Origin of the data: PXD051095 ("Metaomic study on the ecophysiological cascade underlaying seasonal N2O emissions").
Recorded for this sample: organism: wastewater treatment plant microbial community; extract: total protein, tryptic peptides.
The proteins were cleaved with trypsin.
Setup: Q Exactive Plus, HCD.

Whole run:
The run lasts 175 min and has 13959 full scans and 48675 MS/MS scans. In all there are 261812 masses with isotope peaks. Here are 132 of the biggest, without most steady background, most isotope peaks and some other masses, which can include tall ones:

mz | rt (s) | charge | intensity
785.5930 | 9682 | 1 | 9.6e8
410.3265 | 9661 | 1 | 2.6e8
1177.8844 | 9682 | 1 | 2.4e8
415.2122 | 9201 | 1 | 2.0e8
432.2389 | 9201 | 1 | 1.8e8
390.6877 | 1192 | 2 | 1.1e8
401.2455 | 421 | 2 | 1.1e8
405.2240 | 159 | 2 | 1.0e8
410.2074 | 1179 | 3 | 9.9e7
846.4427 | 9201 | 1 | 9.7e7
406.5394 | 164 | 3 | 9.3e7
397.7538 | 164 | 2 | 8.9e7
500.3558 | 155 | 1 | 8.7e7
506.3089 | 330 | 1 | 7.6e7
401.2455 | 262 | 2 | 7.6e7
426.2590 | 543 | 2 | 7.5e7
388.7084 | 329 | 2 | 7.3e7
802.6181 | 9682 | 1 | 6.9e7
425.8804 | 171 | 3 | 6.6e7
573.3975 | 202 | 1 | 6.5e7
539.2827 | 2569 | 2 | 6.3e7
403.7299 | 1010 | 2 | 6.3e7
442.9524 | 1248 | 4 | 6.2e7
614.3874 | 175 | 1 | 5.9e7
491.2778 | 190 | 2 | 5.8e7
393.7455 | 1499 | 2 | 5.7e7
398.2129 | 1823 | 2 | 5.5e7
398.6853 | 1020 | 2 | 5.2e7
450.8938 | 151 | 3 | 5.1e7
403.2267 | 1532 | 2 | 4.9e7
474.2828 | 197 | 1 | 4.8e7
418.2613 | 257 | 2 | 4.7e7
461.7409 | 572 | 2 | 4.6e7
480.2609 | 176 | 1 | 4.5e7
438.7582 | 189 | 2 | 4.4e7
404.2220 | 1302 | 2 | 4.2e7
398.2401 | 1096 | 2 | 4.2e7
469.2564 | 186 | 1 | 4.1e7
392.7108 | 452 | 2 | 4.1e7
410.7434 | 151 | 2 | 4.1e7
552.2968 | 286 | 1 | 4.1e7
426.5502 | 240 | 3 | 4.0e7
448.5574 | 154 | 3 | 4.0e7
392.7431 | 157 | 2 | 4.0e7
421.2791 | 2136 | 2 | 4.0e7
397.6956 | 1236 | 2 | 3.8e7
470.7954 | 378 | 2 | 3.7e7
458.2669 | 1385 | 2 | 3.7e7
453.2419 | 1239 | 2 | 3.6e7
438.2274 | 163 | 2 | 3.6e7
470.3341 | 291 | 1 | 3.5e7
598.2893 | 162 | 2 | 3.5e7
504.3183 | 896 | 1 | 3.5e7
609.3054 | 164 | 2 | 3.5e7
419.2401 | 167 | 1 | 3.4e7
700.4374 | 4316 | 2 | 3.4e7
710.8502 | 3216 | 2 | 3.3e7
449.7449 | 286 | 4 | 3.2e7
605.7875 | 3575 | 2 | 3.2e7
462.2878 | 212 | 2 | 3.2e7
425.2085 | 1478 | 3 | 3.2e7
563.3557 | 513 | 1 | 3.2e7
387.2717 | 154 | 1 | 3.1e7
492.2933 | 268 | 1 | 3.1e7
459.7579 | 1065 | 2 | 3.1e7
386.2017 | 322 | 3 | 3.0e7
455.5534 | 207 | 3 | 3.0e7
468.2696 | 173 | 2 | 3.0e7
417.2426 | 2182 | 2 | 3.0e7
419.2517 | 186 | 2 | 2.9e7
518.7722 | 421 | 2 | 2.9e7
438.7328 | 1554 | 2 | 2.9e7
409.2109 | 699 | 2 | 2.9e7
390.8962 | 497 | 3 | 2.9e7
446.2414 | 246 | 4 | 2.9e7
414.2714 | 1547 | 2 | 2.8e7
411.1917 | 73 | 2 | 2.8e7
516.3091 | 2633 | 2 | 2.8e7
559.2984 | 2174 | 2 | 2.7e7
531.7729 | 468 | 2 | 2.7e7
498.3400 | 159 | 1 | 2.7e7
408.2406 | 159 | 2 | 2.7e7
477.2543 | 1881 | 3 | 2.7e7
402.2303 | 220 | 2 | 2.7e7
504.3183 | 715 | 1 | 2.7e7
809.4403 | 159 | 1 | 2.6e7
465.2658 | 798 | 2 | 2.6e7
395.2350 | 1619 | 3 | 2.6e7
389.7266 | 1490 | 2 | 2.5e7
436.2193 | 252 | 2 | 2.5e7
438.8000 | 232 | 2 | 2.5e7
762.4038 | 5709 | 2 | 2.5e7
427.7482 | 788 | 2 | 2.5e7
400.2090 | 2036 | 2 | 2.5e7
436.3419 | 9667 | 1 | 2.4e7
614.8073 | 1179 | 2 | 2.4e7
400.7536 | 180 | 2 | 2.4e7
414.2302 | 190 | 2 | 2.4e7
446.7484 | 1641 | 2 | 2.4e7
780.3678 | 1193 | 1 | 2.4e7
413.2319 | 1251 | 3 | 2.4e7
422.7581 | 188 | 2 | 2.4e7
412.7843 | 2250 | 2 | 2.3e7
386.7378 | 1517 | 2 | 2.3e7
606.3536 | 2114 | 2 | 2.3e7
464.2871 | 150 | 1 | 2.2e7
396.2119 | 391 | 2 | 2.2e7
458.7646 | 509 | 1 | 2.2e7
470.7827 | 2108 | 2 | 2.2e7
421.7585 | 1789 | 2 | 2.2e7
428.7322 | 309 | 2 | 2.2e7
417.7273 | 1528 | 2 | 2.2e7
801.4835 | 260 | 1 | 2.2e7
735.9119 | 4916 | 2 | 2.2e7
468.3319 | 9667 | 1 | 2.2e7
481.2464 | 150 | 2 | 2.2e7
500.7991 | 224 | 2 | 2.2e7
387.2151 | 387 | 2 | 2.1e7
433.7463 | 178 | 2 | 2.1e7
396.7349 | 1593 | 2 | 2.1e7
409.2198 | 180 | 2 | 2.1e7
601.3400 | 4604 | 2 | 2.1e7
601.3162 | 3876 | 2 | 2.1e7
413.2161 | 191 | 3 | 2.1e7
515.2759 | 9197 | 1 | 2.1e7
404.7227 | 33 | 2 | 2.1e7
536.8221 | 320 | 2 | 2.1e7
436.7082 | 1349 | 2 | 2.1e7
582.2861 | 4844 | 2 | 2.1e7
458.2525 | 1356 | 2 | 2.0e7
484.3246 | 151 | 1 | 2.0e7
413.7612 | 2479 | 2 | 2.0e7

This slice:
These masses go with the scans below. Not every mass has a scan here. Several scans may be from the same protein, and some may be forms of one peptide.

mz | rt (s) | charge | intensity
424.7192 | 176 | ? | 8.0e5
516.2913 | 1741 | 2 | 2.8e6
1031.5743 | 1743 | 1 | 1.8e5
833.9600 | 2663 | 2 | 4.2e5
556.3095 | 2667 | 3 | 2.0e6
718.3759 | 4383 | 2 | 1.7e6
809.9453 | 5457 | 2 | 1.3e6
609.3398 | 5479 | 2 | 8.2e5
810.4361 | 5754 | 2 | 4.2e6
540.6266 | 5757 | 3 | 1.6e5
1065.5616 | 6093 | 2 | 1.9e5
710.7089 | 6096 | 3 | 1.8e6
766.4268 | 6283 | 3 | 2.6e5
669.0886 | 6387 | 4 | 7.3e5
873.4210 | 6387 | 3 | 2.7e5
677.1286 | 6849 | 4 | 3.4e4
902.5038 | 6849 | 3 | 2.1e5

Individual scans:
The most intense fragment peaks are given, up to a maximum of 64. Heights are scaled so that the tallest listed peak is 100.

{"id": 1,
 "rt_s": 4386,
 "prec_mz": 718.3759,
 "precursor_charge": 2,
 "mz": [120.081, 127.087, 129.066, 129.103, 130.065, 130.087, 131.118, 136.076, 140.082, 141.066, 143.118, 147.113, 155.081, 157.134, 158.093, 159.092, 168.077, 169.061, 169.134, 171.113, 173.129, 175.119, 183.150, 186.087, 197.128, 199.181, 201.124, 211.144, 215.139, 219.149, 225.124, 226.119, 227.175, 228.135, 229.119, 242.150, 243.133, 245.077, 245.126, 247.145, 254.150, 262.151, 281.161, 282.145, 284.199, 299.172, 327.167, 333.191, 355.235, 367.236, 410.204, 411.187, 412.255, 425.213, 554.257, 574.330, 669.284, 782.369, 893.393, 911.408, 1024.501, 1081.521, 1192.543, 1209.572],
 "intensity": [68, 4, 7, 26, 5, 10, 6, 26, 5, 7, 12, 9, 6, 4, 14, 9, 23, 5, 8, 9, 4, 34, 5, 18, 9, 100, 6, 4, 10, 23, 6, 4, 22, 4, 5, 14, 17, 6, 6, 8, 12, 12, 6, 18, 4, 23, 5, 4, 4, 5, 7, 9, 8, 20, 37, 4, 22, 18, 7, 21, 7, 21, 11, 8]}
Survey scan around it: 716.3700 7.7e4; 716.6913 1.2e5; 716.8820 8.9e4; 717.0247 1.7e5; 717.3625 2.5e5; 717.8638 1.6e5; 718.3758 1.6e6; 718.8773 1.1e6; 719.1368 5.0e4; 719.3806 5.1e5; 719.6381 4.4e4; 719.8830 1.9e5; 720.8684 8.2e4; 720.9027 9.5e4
Fragment annotation:
ion	m/z
y1	175.119
y2	262.151
y3	425.213
y4	554.257
y5	669.284
y6	782.369
y7	911.408
y8	1024.501
y9	1081.521
y10	1209.572
b2	227.175
b3	355.235
b4	412.255
y1-NH3	158.093
y2-NH3	245.126
y7-H2O	893.393
y10-NH3	1192.543
a2	199.181
internal-GI-CO	143.118
internal-GI	171.113
internal-QG	186.087
internal-ID-CO	201.124
internal-IE-CO	215.139
internal-IE-H2O	225.124
internal-ID	229.119
internal-IQ	242.150
internal-IE	243.133
internal-DE	245.077
internal-IQG	299.172
immonium Y	136.076
ID: IIQGIEIDEYSR
Conf.: 0.99
Could also be: none in contention

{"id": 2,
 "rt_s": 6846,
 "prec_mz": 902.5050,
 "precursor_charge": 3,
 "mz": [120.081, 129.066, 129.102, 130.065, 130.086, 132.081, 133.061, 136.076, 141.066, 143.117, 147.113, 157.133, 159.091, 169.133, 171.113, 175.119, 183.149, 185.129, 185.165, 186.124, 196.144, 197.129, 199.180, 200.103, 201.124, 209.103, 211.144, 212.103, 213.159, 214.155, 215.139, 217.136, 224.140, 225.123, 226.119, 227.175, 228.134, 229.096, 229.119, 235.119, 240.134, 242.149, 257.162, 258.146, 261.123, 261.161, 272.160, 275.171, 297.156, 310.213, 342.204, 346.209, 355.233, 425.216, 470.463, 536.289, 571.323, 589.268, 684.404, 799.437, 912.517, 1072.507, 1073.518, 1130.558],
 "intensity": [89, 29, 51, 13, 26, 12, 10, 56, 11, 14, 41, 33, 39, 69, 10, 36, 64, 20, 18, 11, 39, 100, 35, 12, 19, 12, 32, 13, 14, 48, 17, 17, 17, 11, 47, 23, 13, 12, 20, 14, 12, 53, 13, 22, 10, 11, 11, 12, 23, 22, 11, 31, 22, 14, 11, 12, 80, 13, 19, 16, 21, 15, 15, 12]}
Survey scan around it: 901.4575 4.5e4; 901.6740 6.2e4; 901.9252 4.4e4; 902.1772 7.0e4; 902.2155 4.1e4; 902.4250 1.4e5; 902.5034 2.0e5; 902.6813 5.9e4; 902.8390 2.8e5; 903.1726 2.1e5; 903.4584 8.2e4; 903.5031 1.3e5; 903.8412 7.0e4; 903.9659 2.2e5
Fragment annotation:
ion	m/z
y1	147.113
y2	275.171
y3	346.209
y5	571.323
y6	684.404
y7	799.437
y8	912.517
b2	185.129
b3	272.160
b6	589.268
b11	1130.558
y1-H2O	129.102
y1-NH3	130.086
y2-H2O	257.162
y2-NH3	258.146
a2	157.133
internal-PQA	297.156
internal-PVI	310.213
internal-LLD	342.204
internal-ILQ	355.233
internal-PQAQ	425.216
ID: IASGEMLGKDQPVILQLLDLPQAQK
Conf.: 0.90
Could also be: none in contention

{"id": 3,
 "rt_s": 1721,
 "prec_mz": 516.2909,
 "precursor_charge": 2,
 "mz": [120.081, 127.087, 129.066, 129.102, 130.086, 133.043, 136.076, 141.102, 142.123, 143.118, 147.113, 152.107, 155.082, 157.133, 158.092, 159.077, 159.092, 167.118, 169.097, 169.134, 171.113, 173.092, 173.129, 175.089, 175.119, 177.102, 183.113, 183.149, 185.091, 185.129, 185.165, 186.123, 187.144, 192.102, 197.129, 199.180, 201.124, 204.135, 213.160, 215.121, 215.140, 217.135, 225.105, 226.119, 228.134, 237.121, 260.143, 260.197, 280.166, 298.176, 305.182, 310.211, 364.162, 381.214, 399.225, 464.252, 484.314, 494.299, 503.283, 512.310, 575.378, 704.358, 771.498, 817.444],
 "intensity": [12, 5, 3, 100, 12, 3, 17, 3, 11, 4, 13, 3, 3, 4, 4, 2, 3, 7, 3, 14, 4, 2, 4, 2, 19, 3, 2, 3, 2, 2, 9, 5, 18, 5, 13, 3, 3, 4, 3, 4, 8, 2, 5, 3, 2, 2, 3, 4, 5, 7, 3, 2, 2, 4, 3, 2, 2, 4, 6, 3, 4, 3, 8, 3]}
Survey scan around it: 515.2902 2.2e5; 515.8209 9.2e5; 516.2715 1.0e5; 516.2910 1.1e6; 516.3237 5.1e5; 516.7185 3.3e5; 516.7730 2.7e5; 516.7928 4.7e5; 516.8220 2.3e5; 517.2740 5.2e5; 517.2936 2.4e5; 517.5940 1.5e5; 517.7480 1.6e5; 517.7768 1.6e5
Fragment annotation:
ion	m/z
y1	147.113
y2	204.135
y3	305.182
y5	503.283
y7	704.358
y8	817.444
b2	215.140
y1-H2O	129.102
y1-NH3	130.086
y2-H2O	186.123
b2-H2O	197.129
b3-H2O	310.211
a2	187.144
ID: ITLSNPTTGK
Conf.: 0.99
Could also be: none in contention

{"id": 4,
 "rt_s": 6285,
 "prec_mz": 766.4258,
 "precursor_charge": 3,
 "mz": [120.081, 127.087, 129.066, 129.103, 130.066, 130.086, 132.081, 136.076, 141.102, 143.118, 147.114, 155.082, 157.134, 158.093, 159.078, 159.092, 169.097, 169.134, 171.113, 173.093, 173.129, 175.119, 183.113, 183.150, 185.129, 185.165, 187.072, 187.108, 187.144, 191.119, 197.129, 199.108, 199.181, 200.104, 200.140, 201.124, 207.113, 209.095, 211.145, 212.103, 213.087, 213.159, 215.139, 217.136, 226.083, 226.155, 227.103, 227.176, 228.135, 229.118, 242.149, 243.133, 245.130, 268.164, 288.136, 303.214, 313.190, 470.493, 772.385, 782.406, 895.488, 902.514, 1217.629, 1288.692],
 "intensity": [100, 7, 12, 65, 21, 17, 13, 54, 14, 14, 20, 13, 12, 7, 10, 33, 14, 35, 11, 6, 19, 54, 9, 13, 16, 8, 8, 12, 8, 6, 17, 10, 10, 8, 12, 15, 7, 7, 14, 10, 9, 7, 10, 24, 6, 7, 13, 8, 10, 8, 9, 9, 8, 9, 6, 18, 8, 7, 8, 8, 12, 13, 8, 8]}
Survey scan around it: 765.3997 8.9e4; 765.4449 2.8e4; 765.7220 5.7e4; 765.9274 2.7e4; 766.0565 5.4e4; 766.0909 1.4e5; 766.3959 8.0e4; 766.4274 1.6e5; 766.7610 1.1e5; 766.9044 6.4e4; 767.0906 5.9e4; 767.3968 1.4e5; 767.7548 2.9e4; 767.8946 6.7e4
Fragment annotation:
ion	m/z
y1	175.119
y2	303.214
y7	902.514
y11	1288.692
b2	226.155
b7	782.406
b8	895.488
y1-NH3	158.093
b3-H2O++	169.097
ID: KPEIDAQLIADSITQQLEKR as its M+1 isotope
Conf.: 0.45
Could also be: KPELDAQLIADSITQQLEKR as its M+1 isotope - 0.45

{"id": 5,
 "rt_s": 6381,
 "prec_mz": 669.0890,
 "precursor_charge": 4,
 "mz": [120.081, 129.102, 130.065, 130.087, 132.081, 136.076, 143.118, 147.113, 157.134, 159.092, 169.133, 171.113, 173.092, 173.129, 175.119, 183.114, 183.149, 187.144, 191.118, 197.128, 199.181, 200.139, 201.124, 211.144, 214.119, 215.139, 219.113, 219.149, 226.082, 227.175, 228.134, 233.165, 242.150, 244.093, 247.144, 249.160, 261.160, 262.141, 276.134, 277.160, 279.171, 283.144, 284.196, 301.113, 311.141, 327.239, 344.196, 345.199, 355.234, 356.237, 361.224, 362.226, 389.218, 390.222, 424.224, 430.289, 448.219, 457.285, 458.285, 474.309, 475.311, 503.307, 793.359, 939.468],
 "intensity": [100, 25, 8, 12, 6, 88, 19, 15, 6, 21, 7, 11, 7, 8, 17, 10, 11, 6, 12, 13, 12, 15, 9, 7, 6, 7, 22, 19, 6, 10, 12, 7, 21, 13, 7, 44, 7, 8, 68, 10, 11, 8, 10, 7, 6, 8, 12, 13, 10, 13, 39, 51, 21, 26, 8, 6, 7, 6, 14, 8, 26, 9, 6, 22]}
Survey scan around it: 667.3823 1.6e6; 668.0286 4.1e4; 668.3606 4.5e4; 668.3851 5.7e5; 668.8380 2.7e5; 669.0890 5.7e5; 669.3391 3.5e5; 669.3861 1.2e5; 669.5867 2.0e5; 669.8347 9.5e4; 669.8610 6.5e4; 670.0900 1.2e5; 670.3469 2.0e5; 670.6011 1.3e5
Fragment annotation:
ion	m/z
y1	147.113
y2	262.141
y3	448.219
y8	939.468
b3	424.224
y1-H2O	129.102
y1-NH3	130.087
a2	249.160
internal-NEG	301.113
immonium F	120.081
immonium Y	136.076
immonium W	159.092
ID: IYFVNEGLNLTANFHPIGSHWDK as its M+1 isotope
Conf.: 0.85
Could also be: none in contention

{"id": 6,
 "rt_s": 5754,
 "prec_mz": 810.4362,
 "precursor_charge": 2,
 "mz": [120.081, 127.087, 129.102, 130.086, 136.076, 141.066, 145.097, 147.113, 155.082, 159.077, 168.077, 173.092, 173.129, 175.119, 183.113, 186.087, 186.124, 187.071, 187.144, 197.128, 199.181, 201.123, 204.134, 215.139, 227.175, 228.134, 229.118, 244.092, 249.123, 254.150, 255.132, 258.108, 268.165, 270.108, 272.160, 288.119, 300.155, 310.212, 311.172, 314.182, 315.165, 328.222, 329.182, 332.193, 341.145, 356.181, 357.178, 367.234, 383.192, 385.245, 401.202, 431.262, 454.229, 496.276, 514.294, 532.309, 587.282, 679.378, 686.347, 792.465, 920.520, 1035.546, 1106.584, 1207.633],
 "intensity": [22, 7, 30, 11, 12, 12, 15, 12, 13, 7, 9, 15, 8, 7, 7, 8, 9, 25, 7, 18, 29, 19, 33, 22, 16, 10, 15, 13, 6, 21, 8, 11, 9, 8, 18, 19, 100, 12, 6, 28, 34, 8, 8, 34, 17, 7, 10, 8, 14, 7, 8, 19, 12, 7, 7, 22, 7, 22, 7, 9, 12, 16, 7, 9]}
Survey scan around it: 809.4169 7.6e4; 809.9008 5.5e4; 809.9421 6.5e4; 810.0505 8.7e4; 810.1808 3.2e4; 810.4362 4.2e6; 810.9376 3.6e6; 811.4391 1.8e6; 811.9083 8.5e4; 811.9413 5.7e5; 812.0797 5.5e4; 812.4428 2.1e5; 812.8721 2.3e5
Fragment annotation:
ion	m/z
y1	147.113
y2	204.134
y3	332.193
y4	431.262
y5	532.309
y6	679.378
y7	792.465
y9	920.520
y10	1035.546
y11	1106.584
y12	1207.633
b2	187.071
b3	300.155
y1-H2O	129.102
y1-NH3	130.086
y2-H2O	186.124
y3-H2O	314.182
y3-NH3	315.165
b5-H2O	496.276
a2	159.077
a3	272.160
internal-TA-CO	145.097
internal-TA-H2O	155.082
internal-TA	173.092
internal-TV-CO	173.129
internal-TV-H2O	183.113
internal-QG	186.087
internal-LT-CO	187.144
internal-LT-H2O	197.128
internal-LL-CO	199.181
internal-TV	201.123
internal-LT	215.139
internal-LL	227.175
internal-VQ	228.134
internal-DL	229.118
internal-AN[Deamidated]G	244.092
internal-FT	249.123
internal-TAN[Deamidated]-H2O	270.108
internal-TAN[Deamidated]	288.119
internal-LLT-H2O	310.212
internal-TVQ-H2O	311.172
internal-LLT	328.222
internal-TVQ	329.182
internal-N[Deamidated]GAI	357.178
internal-LTAN[Deamidated]	401.202
immonium F	120.081
ID: ADLLTAN[Deamidated]GAIFTVQGK
Conf.: 0.99
Could also be: none in contention

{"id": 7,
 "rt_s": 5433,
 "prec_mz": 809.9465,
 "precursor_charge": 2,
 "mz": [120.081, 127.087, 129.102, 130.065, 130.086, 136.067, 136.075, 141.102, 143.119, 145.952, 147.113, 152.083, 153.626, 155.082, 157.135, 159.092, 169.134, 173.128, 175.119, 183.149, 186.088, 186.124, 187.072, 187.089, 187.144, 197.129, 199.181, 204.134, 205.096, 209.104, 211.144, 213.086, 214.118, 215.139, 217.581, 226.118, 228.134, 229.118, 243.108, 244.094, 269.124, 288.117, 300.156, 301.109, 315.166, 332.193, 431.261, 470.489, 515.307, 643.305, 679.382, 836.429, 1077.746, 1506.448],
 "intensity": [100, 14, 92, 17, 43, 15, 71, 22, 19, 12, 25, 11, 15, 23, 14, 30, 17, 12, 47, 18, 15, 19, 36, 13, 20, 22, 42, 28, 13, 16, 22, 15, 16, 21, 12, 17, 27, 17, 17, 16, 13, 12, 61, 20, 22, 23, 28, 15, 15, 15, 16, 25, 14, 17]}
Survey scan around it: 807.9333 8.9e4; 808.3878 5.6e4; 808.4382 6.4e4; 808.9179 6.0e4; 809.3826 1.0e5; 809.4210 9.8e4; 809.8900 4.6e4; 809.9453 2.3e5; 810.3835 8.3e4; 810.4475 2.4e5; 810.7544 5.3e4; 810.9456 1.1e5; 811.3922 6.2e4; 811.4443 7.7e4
Compared with scan 6, this peptide measures about 0.98 Da lighter. The peaks in common include scan 6's b2, b3, y1, y2, y3, y4 and y6.
Fragment annotation:
ion	m/z
y1	147.113
y2	204.134
y3	332.193
y4	431.261
y6	679.382
b2	187.072
b3	300.156
y1-H2O	129.102
y1-NH3	130.086
y2-H2O	186.124
y3-NH3	315.166
internal-ANG	243.108
immonium F	120.081
ID: ADLLTANGAIFTVQGK
Conf.: 0.90
Could also be: none in contention

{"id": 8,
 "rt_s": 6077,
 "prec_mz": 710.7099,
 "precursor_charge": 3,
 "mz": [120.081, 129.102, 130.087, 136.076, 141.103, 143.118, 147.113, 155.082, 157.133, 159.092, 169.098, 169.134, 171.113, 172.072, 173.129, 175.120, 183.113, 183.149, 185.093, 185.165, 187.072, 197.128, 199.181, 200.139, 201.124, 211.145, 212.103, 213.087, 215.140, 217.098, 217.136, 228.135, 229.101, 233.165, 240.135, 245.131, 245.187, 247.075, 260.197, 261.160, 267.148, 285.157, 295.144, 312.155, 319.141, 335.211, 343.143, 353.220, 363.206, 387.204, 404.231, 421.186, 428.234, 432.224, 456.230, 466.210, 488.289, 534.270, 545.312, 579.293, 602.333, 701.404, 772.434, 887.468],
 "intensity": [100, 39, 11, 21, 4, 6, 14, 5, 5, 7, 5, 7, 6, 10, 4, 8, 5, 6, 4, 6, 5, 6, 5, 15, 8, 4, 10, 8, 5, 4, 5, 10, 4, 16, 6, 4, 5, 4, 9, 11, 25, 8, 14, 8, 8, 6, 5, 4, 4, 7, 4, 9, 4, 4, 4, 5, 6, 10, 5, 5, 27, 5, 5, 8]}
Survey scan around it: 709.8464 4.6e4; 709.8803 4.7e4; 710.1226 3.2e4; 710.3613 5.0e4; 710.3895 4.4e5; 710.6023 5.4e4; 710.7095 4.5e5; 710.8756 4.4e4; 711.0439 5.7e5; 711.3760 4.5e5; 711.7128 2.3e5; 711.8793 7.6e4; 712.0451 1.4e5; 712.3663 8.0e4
Fragment annotation:
ion	m/z
y1	147.113
y2	260.197
y4	488.289
y5	545.312
y6	602.333
y7	701.404
y8	772.434
y9	887.468
b2	200.139
y1-H2O	129.102
y1-NH3	130.087
b2-NH3	183.113
internal-GGP	212.103
internal-LGG	228.135
internal-AVGG	285.157
internal-PDV	312.155
internal-GGPM	343.143
immonium F	120.081
ID: AKNPDVIFLGGMDAVGGPMLK
Conf.: 0.90
Could also be: none in contention

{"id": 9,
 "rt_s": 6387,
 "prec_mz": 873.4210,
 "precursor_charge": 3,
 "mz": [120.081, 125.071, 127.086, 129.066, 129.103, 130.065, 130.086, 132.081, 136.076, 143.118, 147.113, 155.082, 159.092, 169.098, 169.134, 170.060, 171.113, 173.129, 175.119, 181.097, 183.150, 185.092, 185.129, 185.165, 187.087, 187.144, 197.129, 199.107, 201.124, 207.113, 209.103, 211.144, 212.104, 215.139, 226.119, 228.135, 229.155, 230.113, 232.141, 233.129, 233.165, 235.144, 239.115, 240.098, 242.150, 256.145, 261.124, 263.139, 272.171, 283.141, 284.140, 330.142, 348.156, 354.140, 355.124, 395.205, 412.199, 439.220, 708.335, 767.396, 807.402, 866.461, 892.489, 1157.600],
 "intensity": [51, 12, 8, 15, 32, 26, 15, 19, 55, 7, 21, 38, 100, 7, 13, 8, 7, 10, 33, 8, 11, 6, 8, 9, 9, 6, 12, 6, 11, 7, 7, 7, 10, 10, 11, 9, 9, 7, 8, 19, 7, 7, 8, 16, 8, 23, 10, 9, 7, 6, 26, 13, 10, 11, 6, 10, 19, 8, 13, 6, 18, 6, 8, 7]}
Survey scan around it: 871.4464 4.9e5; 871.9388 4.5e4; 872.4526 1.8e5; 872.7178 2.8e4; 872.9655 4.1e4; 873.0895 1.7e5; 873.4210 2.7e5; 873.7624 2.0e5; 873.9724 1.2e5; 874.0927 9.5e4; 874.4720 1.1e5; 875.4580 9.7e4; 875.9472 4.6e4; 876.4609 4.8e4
Fragment annotation:
ion	m/z
y1	175.119
y2	232.141
y3	395.205
y8	892.489
y10	1157.600
y14++	767.396
b2-H2O	155.082
b3-H2O	283.141
internal-ASA-H2O	212.104
internal-ASA	230.113
internal-EFA-H2O	330.142
internal-EFA	348.156
internal-PWQ	412.199
immonium F	120.081
immonium Y	136.076
immonium W	159.092
ID: ATQQDPWQEFASAHQVGELVYGR as its M+1 isotope
Conf.: 0.80
Could also be: none in contention

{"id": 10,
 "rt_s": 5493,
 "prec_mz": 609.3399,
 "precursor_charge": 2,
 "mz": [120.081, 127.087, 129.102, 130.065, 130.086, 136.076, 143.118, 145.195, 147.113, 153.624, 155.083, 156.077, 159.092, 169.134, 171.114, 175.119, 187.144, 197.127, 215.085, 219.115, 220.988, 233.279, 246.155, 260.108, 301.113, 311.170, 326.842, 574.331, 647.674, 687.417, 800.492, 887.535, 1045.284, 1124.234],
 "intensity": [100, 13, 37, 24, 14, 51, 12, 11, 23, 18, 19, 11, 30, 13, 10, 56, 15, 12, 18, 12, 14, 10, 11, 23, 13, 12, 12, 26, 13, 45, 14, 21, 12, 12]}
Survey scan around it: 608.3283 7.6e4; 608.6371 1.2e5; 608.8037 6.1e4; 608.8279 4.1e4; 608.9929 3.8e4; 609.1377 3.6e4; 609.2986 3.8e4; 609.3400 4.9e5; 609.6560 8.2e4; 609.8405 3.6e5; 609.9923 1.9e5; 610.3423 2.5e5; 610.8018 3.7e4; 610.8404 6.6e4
Fragment annotation:
ion	m/z
y1	175.119
y2	246.155
y5	574.331
y6	687.417
y7	800.492
y8	887.535
b3	260.108
ID: AGMASILSQLAR
Conf.: 0.99
Could also be: none in contention

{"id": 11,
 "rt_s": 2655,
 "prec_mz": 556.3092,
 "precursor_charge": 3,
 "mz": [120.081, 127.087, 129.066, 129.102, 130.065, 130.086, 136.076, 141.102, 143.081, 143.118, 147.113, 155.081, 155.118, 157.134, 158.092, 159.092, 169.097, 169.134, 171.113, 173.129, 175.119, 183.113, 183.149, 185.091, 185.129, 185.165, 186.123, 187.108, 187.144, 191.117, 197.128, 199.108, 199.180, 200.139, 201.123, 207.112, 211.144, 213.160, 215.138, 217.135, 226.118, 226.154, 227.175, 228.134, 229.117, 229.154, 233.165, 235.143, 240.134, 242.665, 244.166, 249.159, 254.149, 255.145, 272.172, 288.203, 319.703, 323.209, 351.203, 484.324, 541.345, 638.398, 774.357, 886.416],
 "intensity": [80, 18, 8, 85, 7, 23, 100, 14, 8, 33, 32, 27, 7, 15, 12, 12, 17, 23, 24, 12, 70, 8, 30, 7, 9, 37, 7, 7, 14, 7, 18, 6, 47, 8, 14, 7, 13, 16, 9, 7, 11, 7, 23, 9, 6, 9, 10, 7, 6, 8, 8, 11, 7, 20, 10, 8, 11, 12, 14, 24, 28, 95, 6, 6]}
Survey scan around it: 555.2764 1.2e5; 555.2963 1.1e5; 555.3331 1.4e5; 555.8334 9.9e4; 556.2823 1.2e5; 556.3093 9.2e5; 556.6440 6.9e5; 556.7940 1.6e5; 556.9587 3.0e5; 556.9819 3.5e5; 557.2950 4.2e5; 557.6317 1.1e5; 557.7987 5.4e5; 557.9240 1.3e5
Fragment annotation:
ion	m/z
y1	175.119
y2	288.203
y4	484.324
y4++	242.665
y5	541.345
y6	638.398
y6++	319.703
b2	171.113
b3	228.134
y1-NH3	158.092
a2	143.118
a3	200.139
internal-GVP	254.149
internal-VPGP	351.203
ID: VAGDKTDVSGVPGPVIR
Conf.: 0.90
Could also be: none in contention

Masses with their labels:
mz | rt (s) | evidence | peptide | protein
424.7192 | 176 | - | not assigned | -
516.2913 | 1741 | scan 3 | ITLSNPTTGK | Putative Nitrite reductase (NO-forming) (R4Z731)
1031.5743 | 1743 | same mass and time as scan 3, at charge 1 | ITLSNPTTGK | Putative Nitrite reductase (NO-forming) (R4Z731)
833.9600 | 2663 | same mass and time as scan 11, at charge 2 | VAGDKTDVSGVPGPVIR | Putative Nitrite reductase (NO-forming) (R4Z731)
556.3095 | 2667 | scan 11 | VAGDKTDVSGVPGPVIR | Putative Nitrite reductase (NO-forming) (R4Z731)
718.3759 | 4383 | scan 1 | IIQGIEIDEYSR | mdh
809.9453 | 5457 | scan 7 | ADLLTANGAIFTVQGK | mdh
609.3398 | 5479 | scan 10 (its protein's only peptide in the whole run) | AGMASILSQLAR | rplD (rests on one peptide)
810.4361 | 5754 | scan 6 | ADLLTAN[Deamidated]GAIFTVQGK | mdh
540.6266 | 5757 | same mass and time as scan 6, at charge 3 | ADLLTAN[Deamidated]GAIFTVQGK | mdh
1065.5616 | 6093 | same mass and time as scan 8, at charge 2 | AKNPDVIFLGGMDAVGGPMLK | a variant or close relative of Leucine-, isoleucine-, valine-, threonine-, and alanine-binding protein (A0A080LRC0)
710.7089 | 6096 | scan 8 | AKNPDVIFLGGMDAVGGPMLK | a variant or close relative of Leucine-, isoleucine-, valine-, threonine-, and alanine-binding protein (A0A080LRC0)
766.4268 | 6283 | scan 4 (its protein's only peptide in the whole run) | KPEIDAQLIADSITQQLEKR as its M+1 isotope (I or L uncertain) | rpsC (rests on one peptide)
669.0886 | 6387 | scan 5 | IYFVNEGLNLTANFHPIGSHWDK as its M+1 isotope | Putative Nitrite reductase (NO-forming) (R4Z731)
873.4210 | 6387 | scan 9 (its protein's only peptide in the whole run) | ATQQDPWQEFASAHQVGELVYGR as its M+1 isotope (uncertain) | rpsA, if the peptide is right (rests on one peptide)
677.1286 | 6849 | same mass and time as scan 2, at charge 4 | IASGEMLGKDQPVILQLLDLPQAQK | mdh
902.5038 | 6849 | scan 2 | IASGEMLGKDQPVILQLLDLPQAQK | mdh

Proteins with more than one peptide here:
- Scans 1, 2, 6 and 7: 3 peptides of Malate dehydrogenase (mdh, A0A080M1J8, Candidatus Accumulibacter). These scans cover residues 25-49, 100-115 and 296-307 of its 328 residues.
- Scans 3, 5 and 11: 3 peptides of Putative Nitrite reductase (NO-forming) (BN381_80376, R4Z731, Candidatus Neomicrothrix). These scans cover residues 115-131, 140-149 and 283-305 of its 506 residues.